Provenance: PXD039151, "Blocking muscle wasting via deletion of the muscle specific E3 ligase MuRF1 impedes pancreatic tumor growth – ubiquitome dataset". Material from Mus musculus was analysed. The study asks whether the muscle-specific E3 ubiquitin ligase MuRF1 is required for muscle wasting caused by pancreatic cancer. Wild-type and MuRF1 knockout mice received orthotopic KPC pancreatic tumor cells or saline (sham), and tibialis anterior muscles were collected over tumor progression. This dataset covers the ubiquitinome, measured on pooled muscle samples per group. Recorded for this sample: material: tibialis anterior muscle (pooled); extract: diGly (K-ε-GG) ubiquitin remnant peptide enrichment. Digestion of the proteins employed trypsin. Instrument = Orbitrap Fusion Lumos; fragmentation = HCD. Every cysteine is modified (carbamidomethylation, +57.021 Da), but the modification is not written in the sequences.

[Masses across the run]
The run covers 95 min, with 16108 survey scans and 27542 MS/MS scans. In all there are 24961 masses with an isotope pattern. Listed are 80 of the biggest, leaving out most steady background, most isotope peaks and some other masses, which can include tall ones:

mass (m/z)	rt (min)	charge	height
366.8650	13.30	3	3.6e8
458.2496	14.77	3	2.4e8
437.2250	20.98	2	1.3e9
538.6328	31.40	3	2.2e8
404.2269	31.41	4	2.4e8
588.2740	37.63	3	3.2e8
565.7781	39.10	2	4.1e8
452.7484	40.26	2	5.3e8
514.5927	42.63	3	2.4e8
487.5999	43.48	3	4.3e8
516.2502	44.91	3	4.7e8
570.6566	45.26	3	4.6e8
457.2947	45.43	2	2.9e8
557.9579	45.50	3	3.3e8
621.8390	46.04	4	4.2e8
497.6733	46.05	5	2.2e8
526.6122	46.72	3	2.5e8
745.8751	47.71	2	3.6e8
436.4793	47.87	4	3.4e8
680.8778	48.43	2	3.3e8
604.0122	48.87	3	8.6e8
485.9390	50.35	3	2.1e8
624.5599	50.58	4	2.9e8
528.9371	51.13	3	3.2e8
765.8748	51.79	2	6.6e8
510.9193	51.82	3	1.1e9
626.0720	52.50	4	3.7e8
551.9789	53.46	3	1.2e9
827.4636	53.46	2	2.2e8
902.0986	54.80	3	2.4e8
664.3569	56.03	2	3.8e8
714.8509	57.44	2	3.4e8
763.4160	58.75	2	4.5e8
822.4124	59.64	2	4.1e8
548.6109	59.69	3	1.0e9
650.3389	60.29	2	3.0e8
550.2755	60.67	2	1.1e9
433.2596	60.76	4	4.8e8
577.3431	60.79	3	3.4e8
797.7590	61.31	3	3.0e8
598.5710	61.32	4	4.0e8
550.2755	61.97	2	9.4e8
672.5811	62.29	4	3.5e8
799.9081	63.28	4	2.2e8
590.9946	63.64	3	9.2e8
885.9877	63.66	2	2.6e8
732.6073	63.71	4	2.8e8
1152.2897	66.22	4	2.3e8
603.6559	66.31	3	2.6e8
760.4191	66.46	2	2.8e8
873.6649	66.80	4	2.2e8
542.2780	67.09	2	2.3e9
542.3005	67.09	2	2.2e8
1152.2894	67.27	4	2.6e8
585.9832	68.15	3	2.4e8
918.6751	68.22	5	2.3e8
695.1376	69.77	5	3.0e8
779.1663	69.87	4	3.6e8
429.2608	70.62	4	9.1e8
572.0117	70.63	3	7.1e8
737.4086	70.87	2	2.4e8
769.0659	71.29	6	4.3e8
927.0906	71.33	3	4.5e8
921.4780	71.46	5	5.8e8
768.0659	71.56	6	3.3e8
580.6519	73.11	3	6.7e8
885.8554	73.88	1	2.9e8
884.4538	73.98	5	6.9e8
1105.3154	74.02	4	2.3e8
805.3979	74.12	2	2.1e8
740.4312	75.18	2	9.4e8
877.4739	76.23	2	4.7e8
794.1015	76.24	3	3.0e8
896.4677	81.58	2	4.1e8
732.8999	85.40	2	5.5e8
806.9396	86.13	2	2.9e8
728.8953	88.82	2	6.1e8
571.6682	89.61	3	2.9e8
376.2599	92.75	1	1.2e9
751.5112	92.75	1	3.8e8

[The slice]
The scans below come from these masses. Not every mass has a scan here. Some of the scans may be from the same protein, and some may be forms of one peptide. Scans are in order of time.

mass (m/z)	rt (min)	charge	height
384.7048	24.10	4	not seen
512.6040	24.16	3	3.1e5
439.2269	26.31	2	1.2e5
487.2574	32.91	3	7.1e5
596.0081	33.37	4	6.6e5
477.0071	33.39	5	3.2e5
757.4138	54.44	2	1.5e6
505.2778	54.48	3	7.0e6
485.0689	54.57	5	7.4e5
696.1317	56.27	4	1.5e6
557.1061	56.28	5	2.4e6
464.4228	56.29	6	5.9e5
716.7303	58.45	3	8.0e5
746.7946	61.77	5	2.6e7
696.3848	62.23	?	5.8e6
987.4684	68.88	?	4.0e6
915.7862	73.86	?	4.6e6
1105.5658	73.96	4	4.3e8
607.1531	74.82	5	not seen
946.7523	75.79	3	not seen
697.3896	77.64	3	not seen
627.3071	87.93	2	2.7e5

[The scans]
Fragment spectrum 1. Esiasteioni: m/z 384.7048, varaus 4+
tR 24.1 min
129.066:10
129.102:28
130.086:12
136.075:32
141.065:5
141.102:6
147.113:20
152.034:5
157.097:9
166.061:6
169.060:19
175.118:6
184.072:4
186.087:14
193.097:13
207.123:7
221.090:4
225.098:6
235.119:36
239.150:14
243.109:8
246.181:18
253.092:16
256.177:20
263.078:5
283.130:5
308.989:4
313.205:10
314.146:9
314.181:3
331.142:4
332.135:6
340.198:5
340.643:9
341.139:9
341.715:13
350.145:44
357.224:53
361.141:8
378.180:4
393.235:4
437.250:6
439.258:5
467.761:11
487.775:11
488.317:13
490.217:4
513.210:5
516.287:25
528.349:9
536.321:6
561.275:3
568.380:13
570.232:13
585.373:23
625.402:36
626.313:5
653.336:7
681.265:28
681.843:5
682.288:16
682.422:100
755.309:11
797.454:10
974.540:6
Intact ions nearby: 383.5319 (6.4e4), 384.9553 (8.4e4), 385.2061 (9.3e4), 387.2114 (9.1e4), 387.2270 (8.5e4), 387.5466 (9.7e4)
First choice: VGQGYPHDPPK[GG]VK, 99%
Protein: NEDD8-conjugating enzyme Ubc12 (Ube2m, P61082)
Ions assigned: 129.102 a2; 130.086 y1-NH3; 136.075 imm(Y); 147.113 y1; 157.097 b2; 243.109 internal GQG; 246.181 y2; 341.715 y5^2; 350.145 internal PHD; 437.250 internal PPK[GG]; 467.761 y7^2; 488.317 y3; 513.210 internal YPHD; 516.287 y8^2; 536.321 internal PPK[GG]V; 585.373 y4; 681.843 y11-NH3^2; 682.422 y5; 797.454 y6

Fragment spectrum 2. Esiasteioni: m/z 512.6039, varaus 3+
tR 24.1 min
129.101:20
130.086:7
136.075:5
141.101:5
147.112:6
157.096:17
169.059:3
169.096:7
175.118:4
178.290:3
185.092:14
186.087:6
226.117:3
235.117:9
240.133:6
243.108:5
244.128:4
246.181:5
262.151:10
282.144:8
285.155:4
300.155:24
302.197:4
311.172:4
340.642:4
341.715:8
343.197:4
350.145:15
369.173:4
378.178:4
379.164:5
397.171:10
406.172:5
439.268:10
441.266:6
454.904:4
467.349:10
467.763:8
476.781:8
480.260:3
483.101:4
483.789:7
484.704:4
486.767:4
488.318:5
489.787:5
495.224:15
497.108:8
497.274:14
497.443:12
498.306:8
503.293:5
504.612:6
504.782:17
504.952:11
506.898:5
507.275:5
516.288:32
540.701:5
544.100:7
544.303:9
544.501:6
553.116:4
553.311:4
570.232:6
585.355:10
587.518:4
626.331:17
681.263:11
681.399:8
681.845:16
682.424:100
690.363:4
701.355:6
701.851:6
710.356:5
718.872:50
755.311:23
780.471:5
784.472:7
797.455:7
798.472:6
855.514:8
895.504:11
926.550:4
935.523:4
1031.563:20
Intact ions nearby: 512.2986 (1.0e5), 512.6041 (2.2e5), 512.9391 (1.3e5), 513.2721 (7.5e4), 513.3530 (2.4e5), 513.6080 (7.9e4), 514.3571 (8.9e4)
Same neutral mass as scan 1, at another charge and at about the same time. Recurring here: scan 1's y1, y2, y3, y5, y5^2, y6, y7^2 and y8^2.
First choice: VGQGYPHDPPK[GG]VK, 99%
Protein: NEDD8-conjugating enzyme Ubc12 (Ube2m, P61082)
Ions assigned: 129.101 a2; 130.086 y1-NH3; 136.075 imm(Y); 147.112 y1; 157.096 b2; 186.087 internal GQ; 235.117 internal PH; 243.108 internal GQG; 246.181 y2; 285.155 b3; 341.715 y5^2; 350.145 internal PHD; 406.172 internal GQGY; 439.268 internal PK[GG]V; 467.763 y7^2; 488.318 y3; 507.275 y8-H2O^2; 516.288 y8^2; 626.331 y10^2; 681.845 y11-NH3^2; 682.424 y5; 690.363 y11^2; 710.356 y12-NH3^2; 718.872 y12^2; 797.455 y6; 1031.563 y8

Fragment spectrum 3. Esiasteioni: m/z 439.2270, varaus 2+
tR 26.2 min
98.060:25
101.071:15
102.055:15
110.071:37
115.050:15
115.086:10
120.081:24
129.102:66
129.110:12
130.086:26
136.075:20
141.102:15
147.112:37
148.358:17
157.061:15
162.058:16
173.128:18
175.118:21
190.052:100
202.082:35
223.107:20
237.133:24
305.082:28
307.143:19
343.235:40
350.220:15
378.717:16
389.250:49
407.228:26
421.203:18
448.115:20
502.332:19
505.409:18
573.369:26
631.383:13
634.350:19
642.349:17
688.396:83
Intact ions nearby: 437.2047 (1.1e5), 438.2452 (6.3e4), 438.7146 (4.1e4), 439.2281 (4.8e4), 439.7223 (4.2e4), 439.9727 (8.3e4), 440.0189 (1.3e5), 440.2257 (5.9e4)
First choice: [Acetyl]-M[Oxidation]EGLLTR, 95%
Protein: Probable proline--tRNA ligase, mitochondrial (Pars2, Q8CFI5)
Ions assigned: 102.055 imm(E); 162.058 a1; 175.118 y1; 190.052 b1; 389.250 y3; 407.228 precursor-CH4SO^2; 502.332 y4; 688.396 y6

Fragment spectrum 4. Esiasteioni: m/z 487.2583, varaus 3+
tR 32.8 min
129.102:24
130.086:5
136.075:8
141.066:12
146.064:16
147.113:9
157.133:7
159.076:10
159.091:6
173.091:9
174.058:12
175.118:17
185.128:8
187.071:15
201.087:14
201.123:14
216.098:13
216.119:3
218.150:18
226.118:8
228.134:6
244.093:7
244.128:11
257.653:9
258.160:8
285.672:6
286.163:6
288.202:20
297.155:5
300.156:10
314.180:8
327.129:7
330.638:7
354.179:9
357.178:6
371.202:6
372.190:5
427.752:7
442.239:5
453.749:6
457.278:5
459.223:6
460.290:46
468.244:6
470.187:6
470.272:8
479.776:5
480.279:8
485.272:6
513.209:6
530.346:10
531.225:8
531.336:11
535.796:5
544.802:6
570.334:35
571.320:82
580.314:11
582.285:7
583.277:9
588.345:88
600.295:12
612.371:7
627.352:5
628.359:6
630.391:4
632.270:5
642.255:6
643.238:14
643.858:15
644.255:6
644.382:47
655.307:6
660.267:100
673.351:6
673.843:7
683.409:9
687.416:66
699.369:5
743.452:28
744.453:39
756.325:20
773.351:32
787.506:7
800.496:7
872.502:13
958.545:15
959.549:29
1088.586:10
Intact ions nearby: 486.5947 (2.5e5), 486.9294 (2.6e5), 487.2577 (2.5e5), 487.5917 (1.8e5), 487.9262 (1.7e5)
First choice: [Acetyl]-MDKNELVQK[GG]AK, 99%
Protein: 14-3-3 protein zeta/delta (Ywhaz, P63101)
Ions assigned: 129.102 y1-H2O; 130.086 y1-NH3; 146.064 a1; 147.113 y1; 174.058 b1; 201.123 y2-NH3; 216.098 internal NE-CO; 218.150 y2; 228.134 internal VQ; 244.093 internal NE; 244.128 internal DK; 286.163 y4-NH3^2; 330.638 b5^2; 354.179 internal KNE-H2O; 357.178 internal NEL; 371.202 internal QK[GG]; 372.190 internal KNE; 442.239 internal QK[GG]A; 460.290 y3; 470.272 internal VQK[GG]; 485.272 internal KNEL; 513.209 b4-H2O; 531.225 b4; 570.334 y4-H2O; 571.320 y4-NH3; 588.345 y4; 632.270 a5; 642.255 b5-H2O; 643.238 b5-NH3; 643.858 y10^2; 660.267 b5; 687.416 y5; 756.325 b6-NH3; 773.351 b6; 800.496 y6

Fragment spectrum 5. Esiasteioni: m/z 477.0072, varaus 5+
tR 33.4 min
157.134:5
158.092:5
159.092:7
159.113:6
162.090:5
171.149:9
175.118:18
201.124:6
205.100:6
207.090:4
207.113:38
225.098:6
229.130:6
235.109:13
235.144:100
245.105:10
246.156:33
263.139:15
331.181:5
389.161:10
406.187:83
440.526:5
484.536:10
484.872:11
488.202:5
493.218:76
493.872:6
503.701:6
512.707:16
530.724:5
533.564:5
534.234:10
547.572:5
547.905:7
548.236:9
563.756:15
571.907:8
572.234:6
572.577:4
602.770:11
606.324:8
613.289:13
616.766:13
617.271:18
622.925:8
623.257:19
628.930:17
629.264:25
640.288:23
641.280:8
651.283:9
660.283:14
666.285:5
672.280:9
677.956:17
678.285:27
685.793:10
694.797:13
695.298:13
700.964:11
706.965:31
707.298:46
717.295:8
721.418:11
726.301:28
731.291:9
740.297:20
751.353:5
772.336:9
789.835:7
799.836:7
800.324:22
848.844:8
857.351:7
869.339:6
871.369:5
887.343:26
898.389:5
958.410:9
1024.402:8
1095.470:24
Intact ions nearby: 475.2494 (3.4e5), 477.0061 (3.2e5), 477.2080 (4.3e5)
First choice: YVSFEDRHWHHSCFSCAR, 99%
Protein: Four and a half LIM domains protein 3 (Fhl3, Q9R059)
Ions assigned: 158.092 y1-NH3; 159.092 imm(W); 175.118 y1; 207.090 internal HS-H2O; 207.113 internal SF-CO; 225.098 internal HS; 229.130 y2-NH3; 235.109 internal SF; 235.144 a2; 246.156 y2; 263.139 b2; 389.161 y3-NH3; 406.187 y3; 493.218 y4; 503.701 y8-H2O^2; 512.707 y8^2; 547.572 y12^3; 547.905 y12^3+i; 548.236 internal WHHS; 572.234 y9-H2O^2; 623.257 y5-NH3; 628.930 y14^3; 629.264 y14^3+i; 640.288 y5; 677.956 y15^3; 678.285 y15^3+i; 706.965 y16^3; 707.298 y16^3+i; 800.324 y6; 869.339 y7-H2O; 871.369 b13^2; 887.343 y7; 1024.402 y8

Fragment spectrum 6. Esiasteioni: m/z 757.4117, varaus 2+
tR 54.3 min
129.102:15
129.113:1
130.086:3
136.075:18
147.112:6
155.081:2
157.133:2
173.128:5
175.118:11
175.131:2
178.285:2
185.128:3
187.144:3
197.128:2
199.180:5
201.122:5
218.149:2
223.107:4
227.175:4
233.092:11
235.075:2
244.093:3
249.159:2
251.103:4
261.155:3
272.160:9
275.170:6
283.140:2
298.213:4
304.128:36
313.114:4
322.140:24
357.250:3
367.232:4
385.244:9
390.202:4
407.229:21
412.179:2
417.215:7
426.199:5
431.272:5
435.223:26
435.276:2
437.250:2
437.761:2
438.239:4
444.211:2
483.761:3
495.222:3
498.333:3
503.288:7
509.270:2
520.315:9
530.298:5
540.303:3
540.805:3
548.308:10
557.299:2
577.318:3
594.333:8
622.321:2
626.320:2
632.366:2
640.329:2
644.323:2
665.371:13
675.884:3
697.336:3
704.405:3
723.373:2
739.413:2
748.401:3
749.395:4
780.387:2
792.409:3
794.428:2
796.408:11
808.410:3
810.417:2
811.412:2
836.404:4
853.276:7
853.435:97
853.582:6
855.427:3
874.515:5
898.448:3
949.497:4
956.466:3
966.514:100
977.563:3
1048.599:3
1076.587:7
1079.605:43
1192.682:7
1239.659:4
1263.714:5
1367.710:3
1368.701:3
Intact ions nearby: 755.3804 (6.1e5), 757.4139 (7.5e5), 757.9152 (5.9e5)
First choice: YSALIIGMAYGAKR, 99%
Protein: ATP synthase F(0) complex subunit e, mitochondrial (Atp5me, Q06185)
Ions assigned: 129.113 imm(R); 136.075 imm(Y); 157.133 internal AL-CO; 175.118 y1; 185.128 internal AL; 199.180 internal LI-CO; 223.107 a2; 227.175 internal LI; 233.092 b2-H2O; 251.103 b2; 272.160 internal SAL; 298.213 internal ALI; 304.128 b3-H2O; 322.140 b3; 385.244 internal SALI; 390.202 y7-NH3^2; 407.229 a4; 417.215 b4-H2O; 431.272 y4; 435.223 b4; 483.761 y9^2; 520.315 a5; 530.298 b5-H2O; 540.303 y10^2; 540.805 y10^2+i; 548.308 b5; 577.318 y5-NH3; 594.333 y5; 632.366 y12^2; 665.371 y6; 675.884 y13^2; 748.401 precursor-H2O^2; 796.408 y7; 836.404 y8-NH3; 853.435 y8; 949.497 y9-NH3; 966.514 y9; 1079.605 y10; 1192.682 y11; 1263.714 y12

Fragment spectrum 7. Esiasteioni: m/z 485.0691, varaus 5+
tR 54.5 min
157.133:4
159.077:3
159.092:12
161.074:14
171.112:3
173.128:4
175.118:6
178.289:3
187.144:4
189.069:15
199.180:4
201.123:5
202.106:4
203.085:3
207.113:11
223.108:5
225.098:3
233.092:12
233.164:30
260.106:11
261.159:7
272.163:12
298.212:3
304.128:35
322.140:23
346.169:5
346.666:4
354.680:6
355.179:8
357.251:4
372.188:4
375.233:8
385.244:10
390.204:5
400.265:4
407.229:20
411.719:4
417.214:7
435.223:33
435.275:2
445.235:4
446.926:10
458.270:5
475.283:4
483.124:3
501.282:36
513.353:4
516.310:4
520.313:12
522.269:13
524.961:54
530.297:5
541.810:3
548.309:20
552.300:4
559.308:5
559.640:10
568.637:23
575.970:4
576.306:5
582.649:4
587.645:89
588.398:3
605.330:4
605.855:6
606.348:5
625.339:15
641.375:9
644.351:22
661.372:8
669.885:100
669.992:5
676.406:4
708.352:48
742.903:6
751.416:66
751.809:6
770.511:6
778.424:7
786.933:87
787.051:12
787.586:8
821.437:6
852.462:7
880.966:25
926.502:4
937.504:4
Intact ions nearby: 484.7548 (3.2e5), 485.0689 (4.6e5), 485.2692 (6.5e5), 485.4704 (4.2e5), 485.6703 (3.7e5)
Relative to scan 6, the neutral mass is about 907.50 Da heavier. Recurring here: scan 6's b3, b4, b5 and y1. Moved by the same mass, divided by the ion's charge: scan 6's y9^2 to 937.504 (y16^2 here).
First choice: YSALIIGMAYGAKRYSYLKPR, 99%
Protein: ATP synthase F(0) complex subunit e, mitochondrial (Atp5me, Q06185)
Ions assigned: 159.077 internal SA; 161.074 internal GM-CO; 171.112 internal IG; 175.118 y1; 189.069 internal GM; 203.085 internal MA; 223.108 a2; 233.092 b2-H2O; 260.106 internal GMA; 298.212 internal ALI; 304.128 b3-H2O; 322.140 b3; 385.244 internal SALI; 400.265 y3; 407.229 a4; 417.214 b4-H2O; 435.223 b4; 446.926 y11^3; 501.282 y12^3; 513.353 y4; 520.313 a5; 524.961 y13^3; 530.297 b5-H2O; 541.810 y8^2; 548.309 b5; 568.637 y14^3; 582.649 b16^3; 587.645 y15^3; 605.855 y9^2; 625.339 y16^3; 641.375 y10^2; 661.372 y11-NH3^2; 669.885 y11^2; 676.406 y5; 742.903 y12-NH3^2; 751.416 y12^2; 778.424 y13-NH3^2; 786.933 y13^2; 821.437 b15-NH3^2; 852.462 y14^2; 880.966 y15^2; 926.502 y7; 937.504 y16^2

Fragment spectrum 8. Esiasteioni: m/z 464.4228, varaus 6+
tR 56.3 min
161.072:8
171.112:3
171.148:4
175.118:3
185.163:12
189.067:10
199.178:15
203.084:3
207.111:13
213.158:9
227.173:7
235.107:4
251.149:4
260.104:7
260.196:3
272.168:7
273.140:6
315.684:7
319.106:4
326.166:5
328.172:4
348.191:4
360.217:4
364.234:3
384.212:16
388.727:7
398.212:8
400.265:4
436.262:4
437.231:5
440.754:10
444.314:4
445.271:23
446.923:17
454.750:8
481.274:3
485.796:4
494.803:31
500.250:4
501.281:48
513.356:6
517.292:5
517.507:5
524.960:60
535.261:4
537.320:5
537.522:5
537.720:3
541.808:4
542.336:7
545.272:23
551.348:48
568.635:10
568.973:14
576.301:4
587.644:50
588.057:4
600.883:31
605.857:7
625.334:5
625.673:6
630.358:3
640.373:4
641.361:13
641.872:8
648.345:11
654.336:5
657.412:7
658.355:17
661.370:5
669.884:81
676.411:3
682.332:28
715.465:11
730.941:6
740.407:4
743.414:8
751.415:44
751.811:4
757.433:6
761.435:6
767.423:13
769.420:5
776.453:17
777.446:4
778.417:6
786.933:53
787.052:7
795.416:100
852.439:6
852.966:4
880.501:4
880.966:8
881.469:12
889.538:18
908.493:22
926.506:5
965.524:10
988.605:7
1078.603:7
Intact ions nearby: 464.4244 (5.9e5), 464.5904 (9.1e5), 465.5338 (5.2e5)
Compared with scan 7, the neutral mass is about 360.18 Da heavier. The peaks in common include scan 7's y12^2, y12^3, y13^2, y13^3, y14^3, y15^2, y15^3 and y16^3. Shifted by that mass: that scan's b3 to 682.332 (b6 here), b4 to 795.416 (b7 here), b5 to 908.493 (b8 here).
First choice: FGRYSALIIGMAYGAKRYSYLKPR, 99%
Protein: ATP synthase F(0) complex subunit e, mitochondrial (Atp5me, Q06185)
Ions assigned: 161.072 internal GM-CO; 171.112 internal IG; 175.118 y1; 189.067 internal GM; 199.178 internal LI-CO; 203.084 internal MA; 207.111 internal AY-CO; 227.173 internal LI; 235.107 internal AY; 260.104 internal GMA; 272.168 y2; 398.212 b7^2; 400.265 y3; 446.923 y11^3; 454.750 b8^2; 501.281 y12^3; 513.356 y4; 524.960 y13^3; 541.808 y8^2; 568.635 y14^3; 568.973 y14^3+i; 587.644 y15^3; 605.857 y9^2; 625.334 y16^3; 625.673 y16^3+i; 654.336 a6; 661.370 y11-NH3^2; 669.884 y11^2; 676.411 y5; 682.332 b6; 751.415 y12^2; 767.423 a7; 778.417 y13-NH3^2; 786.933 y13^2; 795.416 b7; 880.501 a8; 880.966 y15^2; 881.469 y15^2+i; 908.493 b8; 926.506 y7; 1078.603 b10

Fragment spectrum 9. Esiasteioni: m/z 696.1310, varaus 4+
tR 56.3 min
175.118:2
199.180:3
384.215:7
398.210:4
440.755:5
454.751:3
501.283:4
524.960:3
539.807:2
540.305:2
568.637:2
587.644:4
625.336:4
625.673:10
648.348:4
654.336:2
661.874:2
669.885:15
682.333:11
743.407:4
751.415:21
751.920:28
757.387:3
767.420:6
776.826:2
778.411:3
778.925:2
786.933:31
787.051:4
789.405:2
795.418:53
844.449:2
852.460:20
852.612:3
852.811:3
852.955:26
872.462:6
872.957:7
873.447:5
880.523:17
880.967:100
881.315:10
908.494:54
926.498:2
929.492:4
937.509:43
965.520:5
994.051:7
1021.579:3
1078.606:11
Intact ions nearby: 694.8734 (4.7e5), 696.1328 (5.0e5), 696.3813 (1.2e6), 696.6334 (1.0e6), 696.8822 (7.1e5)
Same neutral mass as scan 8, at another charge and at about the same time. Recurring here: that scan's y12^2, y12^3, y13^2, y13^3, y14^3, y15^2, y15^3 and y16^3.
First choice: FGRYSALIIGMAYGAKRYSYLKPR, 90%
Protein: ATP synthase F(0) complex subunit e, mitochondrial (Atp5me, Q06185)
Ions assigned: 175.118 y1; 398.210 b7^2; 454.751 b8^2; 501.283 y12^3; 524.960 y13^3; 539.807 b10^2; 540.305 b10^2+i; 568.637 y14^3; 587.644 y15^3; 625.336 y16^3; 654.336 a6; 669.885 y11^2; 682.333 b6; 751.415 y12^2; 751.920 y12^2+i; 767.420 a7; 778.411 y13-NH3^2; 786.933 y13^2; 795.418 b7; 852.460 y14^2; 852.955 y14^2+i; 872.462 y15-NH3^2; 872.957 y15-NH3^2+i; 880.967 y15^2; 908.494 b8; 926.498 y7; 937.509 y16^2; 994.051 y17^2; 1021.579 b9; 1078.606 b10

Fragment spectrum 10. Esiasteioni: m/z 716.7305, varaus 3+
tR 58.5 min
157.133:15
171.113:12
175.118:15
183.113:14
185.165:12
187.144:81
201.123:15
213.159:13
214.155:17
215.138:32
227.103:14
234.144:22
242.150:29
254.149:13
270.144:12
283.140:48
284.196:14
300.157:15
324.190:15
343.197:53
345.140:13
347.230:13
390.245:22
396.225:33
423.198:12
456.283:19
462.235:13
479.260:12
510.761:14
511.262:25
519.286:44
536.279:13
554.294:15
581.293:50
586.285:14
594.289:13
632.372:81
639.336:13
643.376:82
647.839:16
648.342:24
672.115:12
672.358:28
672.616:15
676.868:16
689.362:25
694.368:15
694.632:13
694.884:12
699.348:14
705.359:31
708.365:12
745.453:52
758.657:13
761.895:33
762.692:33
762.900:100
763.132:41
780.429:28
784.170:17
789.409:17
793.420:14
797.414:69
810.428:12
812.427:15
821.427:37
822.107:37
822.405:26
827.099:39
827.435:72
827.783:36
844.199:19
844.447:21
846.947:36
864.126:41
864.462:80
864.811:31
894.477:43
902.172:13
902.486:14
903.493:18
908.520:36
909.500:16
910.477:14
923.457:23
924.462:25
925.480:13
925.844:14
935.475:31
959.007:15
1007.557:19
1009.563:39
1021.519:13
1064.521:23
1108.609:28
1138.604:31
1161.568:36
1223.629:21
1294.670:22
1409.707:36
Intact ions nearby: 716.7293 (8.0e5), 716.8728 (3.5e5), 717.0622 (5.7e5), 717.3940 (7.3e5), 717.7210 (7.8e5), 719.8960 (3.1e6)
First choice: TLQLVALDADTINHPAQLSK, 99%
Protein: Isoform 2 of Voltage-dependent L-type calcium channel subunit beta-1 (Cacnb1, Q8R3Z5-2) (or a close relative)
Ions assigned: 187.144 a2; 215.138 b2; 234.144 y2; 284.196 internal LVA; 300.157 internal ALD; 343.197 b3; 347.230 y3; 456.283 b4; 643.376 y6; 647.839 y12^2; 648.342 y12^2+i; 705.359 y13^2; 761.895 y14^2; 780.429 y7; 793.420 b15-NH3^2; 797.414 y15^2; 846.947 y16^2; 894.477 y8; 903.493 y17^2; 959.007 y18-NH3^2; 1007.557 y9; 1108.609 y10; 1223.629 y11; 1294.670 y12; 1409.707 y13

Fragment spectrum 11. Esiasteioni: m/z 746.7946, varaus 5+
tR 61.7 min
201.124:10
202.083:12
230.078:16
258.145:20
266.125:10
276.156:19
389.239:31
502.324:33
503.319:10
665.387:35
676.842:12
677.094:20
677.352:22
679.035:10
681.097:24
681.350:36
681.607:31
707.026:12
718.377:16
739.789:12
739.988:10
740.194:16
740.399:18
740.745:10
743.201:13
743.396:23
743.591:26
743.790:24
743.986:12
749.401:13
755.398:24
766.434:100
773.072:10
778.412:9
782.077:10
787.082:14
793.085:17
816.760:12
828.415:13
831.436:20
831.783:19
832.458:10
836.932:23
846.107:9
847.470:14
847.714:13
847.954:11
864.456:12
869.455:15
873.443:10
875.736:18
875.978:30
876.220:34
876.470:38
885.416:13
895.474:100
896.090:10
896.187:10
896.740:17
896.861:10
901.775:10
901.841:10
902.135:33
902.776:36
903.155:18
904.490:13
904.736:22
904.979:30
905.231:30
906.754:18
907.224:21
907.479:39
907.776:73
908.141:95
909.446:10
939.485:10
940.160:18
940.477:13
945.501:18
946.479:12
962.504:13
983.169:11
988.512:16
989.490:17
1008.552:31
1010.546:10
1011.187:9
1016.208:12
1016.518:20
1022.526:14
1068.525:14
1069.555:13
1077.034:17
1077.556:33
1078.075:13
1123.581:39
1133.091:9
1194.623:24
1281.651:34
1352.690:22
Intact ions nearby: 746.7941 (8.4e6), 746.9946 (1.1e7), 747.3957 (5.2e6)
First choice: not identified

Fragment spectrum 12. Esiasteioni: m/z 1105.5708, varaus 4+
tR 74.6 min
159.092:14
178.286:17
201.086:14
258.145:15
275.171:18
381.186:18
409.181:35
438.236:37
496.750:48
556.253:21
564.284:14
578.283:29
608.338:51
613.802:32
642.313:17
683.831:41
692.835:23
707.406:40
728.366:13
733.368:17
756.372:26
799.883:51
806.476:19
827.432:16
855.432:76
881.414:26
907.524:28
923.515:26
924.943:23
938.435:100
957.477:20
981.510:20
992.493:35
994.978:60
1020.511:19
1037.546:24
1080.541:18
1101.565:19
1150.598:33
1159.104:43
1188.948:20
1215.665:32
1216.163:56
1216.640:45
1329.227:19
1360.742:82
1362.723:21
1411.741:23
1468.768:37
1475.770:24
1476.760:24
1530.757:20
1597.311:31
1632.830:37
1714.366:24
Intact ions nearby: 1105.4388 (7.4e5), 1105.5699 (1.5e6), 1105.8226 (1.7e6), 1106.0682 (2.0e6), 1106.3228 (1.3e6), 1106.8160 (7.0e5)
First choice: not identified

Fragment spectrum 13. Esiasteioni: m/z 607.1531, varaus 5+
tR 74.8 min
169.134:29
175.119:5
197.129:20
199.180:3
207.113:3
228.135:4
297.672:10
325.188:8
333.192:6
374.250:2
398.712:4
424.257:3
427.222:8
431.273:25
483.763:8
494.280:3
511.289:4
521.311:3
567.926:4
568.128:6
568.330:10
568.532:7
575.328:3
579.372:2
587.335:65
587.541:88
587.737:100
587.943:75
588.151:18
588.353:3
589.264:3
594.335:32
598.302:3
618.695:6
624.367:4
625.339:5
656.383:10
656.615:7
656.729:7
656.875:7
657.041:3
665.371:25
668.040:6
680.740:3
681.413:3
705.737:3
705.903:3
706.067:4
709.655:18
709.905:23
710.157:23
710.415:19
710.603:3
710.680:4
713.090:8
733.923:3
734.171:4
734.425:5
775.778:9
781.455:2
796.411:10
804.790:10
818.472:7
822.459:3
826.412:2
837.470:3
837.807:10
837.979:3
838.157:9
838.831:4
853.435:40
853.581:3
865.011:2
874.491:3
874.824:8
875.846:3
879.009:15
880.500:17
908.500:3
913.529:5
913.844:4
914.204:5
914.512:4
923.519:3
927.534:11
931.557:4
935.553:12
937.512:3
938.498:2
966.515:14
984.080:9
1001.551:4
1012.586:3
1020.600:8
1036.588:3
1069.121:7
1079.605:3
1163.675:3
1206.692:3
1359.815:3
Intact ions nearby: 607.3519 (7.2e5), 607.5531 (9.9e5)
Relative to scan 6, this peptide measures about 1517.92 Da heavier. Shared peaks include that scan's y4, y5, y6, y7, y8, y9, y9^2 and y10.
First choice: VPPVQVSPLIKFGRYSALIIGMAYGAKR, 99%
Protein: ATP synthase F(0) complex subunit e, mitochondrial (Atp5me, Q06185)
Ions assigned: 169.134 a2; 175.119 y1; 197.129 b2; 297.672 y5^2; 325.188 internal PVQ; 333.192 y6^2; 374.250 y3; 398.712 y7^2; 424.257 internal PVQV; 427.222 y8^2; 431.273 y4; 483.763 y9^2; 511.289 internal PVQVS; 521.311 b5; 567.926 y26^5; 568.128 y26^5+i; 568.330 y26^5+2i; 568.532 y26^5+3i; 587.335 y27^5; 587.541 y27^5+i; 587.737 y27^5+2i; 587.943 y27^5+3i; 594.335 y5; 625.339 y17^3; 665.371 y6; 668.040 y18^3; 705.737 y19^3; 706.067 y19^3+i; 775.778 y21^3; 796.411 y7; 804.790 y22^3; 837.807 y23^3; 853.435 y8; 880.500 y24^3; 913.529 y25^3; 937.512 y17^2; 966.515 y9; 1001.551 y18^2; 1079.605 y10; 1206.692 y22^2

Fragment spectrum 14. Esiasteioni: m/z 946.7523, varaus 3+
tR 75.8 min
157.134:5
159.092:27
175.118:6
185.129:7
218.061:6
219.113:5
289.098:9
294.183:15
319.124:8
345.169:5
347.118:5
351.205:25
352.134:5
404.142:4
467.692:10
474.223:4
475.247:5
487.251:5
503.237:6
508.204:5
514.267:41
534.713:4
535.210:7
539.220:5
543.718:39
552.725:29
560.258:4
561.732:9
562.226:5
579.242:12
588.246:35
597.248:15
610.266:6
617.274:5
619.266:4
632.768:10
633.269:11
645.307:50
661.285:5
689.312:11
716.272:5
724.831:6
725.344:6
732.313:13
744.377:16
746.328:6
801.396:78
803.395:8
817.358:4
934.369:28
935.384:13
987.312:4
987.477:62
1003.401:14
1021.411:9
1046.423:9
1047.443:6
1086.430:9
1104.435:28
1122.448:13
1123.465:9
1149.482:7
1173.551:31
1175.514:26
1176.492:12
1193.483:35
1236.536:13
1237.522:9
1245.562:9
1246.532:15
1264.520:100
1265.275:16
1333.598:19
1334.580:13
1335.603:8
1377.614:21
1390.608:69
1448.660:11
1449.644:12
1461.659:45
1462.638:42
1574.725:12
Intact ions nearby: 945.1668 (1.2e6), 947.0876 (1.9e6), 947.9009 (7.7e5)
First choice: AFFHGGDSDSTAAIAGCWWGVMYGFK, 99%
Protein: ADP-ribosylhydrolase ARH1 (Adprh, P54923)
Ions assigned: 157.134 internal AI-CO; 159.092 imm(W); 185.129 internal AI; 218.061 internal GC; 219.113 b2; 289.098 internal AGC; 294.183 y2; 319.124 internal CW-CO; 347.118 internal CW; 351.205 y3; 352.134 internal MYG; 404.142 internal GCW; 467.692 b9^2; 475.247 a4; 503.237 b4; 514.267 y4; 552.725 b11-H2O^2; 560.258 b5; 561.732 b11^2; 588.246 b12-H2O^2; 597.248 b12^2; 617.274 b6; 632.768 b13^2; 633.269 b13^2+i; 645.307 y5; 689.312 b14^2; 724.831 b15^2; 732.313 b7; 744.377 y6; 801.396 y7; 934.369 b9; 987.477 y8; 1003.401 b10-H2O; 1021.411 b10; 1104.435 b11-H2O; 1122.448 b11; 1173.551 y9; 1193.483 b12; 1236.536 a13; 1246.532 b13-H2O; 1264.520 b13; 1333.598 y10; 1377.614 b14; 1390.608 y11; 1448.660 b15; 1461.659 y12; 1574.725 y13

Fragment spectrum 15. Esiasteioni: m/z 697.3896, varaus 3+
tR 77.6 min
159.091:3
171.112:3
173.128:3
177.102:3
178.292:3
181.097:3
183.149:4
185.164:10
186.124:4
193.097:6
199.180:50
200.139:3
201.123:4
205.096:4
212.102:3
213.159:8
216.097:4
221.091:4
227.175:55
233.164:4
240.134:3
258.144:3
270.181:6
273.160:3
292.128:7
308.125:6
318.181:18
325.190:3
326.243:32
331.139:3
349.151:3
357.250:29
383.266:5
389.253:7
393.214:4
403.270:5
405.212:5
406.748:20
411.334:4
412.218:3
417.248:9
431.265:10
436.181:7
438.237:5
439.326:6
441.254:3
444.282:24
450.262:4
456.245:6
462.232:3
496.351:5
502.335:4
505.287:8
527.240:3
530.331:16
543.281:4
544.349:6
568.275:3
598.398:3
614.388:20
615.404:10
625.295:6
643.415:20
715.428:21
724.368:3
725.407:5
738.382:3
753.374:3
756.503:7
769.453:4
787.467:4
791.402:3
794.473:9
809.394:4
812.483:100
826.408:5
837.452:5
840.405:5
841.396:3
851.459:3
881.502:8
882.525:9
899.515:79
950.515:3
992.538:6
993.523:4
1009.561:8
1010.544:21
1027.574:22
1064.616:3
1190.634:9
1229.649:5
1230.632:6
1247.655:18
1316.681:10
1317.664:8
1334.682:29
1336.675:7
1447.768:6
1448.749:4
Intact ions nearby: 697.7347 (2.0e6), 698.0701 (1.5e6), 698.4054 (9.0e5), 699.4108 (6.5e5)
First choice: unknown
A peptide near this m/z would explain some peaks: LIVIGFISGYQSPTGLSPIK, charge 3, m/z 697.40; its peaks: 227.175 b2; 326.243 b3; 357.250 y3; 439.326 b4; 444.282 y4; 496.351 b5; 614.388 y6; 643.415 b6; 756.503 b7; 812.483 y8; 899.515 y9; 1027.574 y10; 1190.634 y11

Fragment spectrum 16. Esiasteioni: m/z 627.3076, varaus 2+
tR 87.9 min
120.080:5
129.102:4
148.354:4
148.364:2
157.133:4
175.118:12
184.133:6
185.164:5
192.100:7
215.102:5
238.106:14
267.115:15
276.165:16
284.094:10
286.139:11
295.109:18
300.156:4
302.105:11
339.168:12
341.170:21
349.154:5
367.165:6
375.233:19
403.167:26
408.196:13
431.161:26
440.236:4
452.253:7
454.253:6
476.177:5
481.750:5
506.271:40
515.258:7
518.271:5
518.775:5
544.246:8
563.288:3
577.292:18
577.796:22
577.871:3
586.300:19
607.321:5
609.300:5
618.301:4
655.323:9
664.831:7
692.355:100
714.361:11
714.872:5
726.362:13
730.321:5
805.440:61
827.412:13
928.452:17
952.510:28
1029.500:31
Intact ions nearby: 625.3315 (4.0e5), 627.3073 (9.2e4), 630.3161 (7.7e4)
First choice: M[Oxidation]FLGPWPFSR, 35%; anything else, 65%
Protein: Retinal guanylyl cyclase 2 (Gucy2f, Q5SDA5), if the peptide is right
Ions assigned: 120.080 imm(F); 175.118 y1; 267.115 a2; 295.109 b2; 408.196 b3; 506.271 y4; 618.301 precursor-H2O^2; 692.355 y5

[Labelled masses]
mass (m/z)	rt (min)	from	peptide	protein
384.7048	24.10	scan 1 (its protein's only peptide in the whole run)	VGQGYPHDPPK[GG]VK	Ube2m (rests on one peptide)
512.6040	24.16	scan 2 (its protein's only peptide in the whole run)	VGQGYPHDPPK[GG]VK	Ube2m (rests on one peptide)
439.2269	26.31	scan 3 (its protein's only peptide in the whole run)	[Acetyl]-M[Oxidation]EGLLTR	Pars2 (rests on one peptide)
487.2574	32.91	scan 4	[Acetyl]-MDKNELVQK[GG]AK	Ywhaz
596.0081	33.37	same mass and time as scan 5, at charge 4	YVSFEDRHWHHSCFSCAR	Fhl3
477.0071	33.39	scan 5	YVSFEDRHWHHSCFSCAR	Fhl3
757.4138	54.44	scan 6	YSALIIGMAYGAKR	Atp5me
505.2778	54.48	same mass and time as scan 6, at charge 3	YSALIIGMAYGAKR	Atp5me
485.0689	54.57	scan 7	YSALIIGMAYGAKRYSYLKPR	Atp5me
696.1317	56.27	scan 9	FGRYSALIIGMAYGAKRYSYLKPR	Atp5me
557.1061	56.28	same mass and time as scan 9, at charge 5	FGRYSALIIGMAYGAKRYSYLKPR	Atp5me
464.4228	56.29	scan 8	FGRYSALIIGMAYGAKRYSYLKPR	Atp5me
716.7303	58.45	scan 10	TLQLVALDADTINHPAQLSK	Cacnb1 (or a close relative)
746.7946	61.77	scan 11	not assigned	-
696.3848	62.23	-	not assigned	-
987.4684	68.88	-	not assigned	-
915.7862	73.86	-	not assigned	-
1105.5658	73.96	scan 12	not assigned	-
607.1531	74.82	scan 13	VPPVQVSPLIKFGRYSALIIGMAYGAKR	Atp5me
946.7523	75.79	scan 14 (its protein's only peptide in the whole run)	AFFHGGDSDSTAAIAGCWWGVMYGFK	Adprh (rests on one peptide)
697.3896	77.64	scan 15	not assigned	-
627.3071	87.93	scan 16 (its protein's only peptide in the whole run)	M[Oxidation]FLGPWPFSR (only a guess)	Gucy2f, if the peptide is right (rests on one peptide)

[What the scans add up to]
- Scans 6, 7, 8, 9 and 13: 4 peptides of ATP synthase F(0) complex subunit e, mitochondrial (Atp5me, Q06185). These scans cover residues 2-36 of its 71 residues.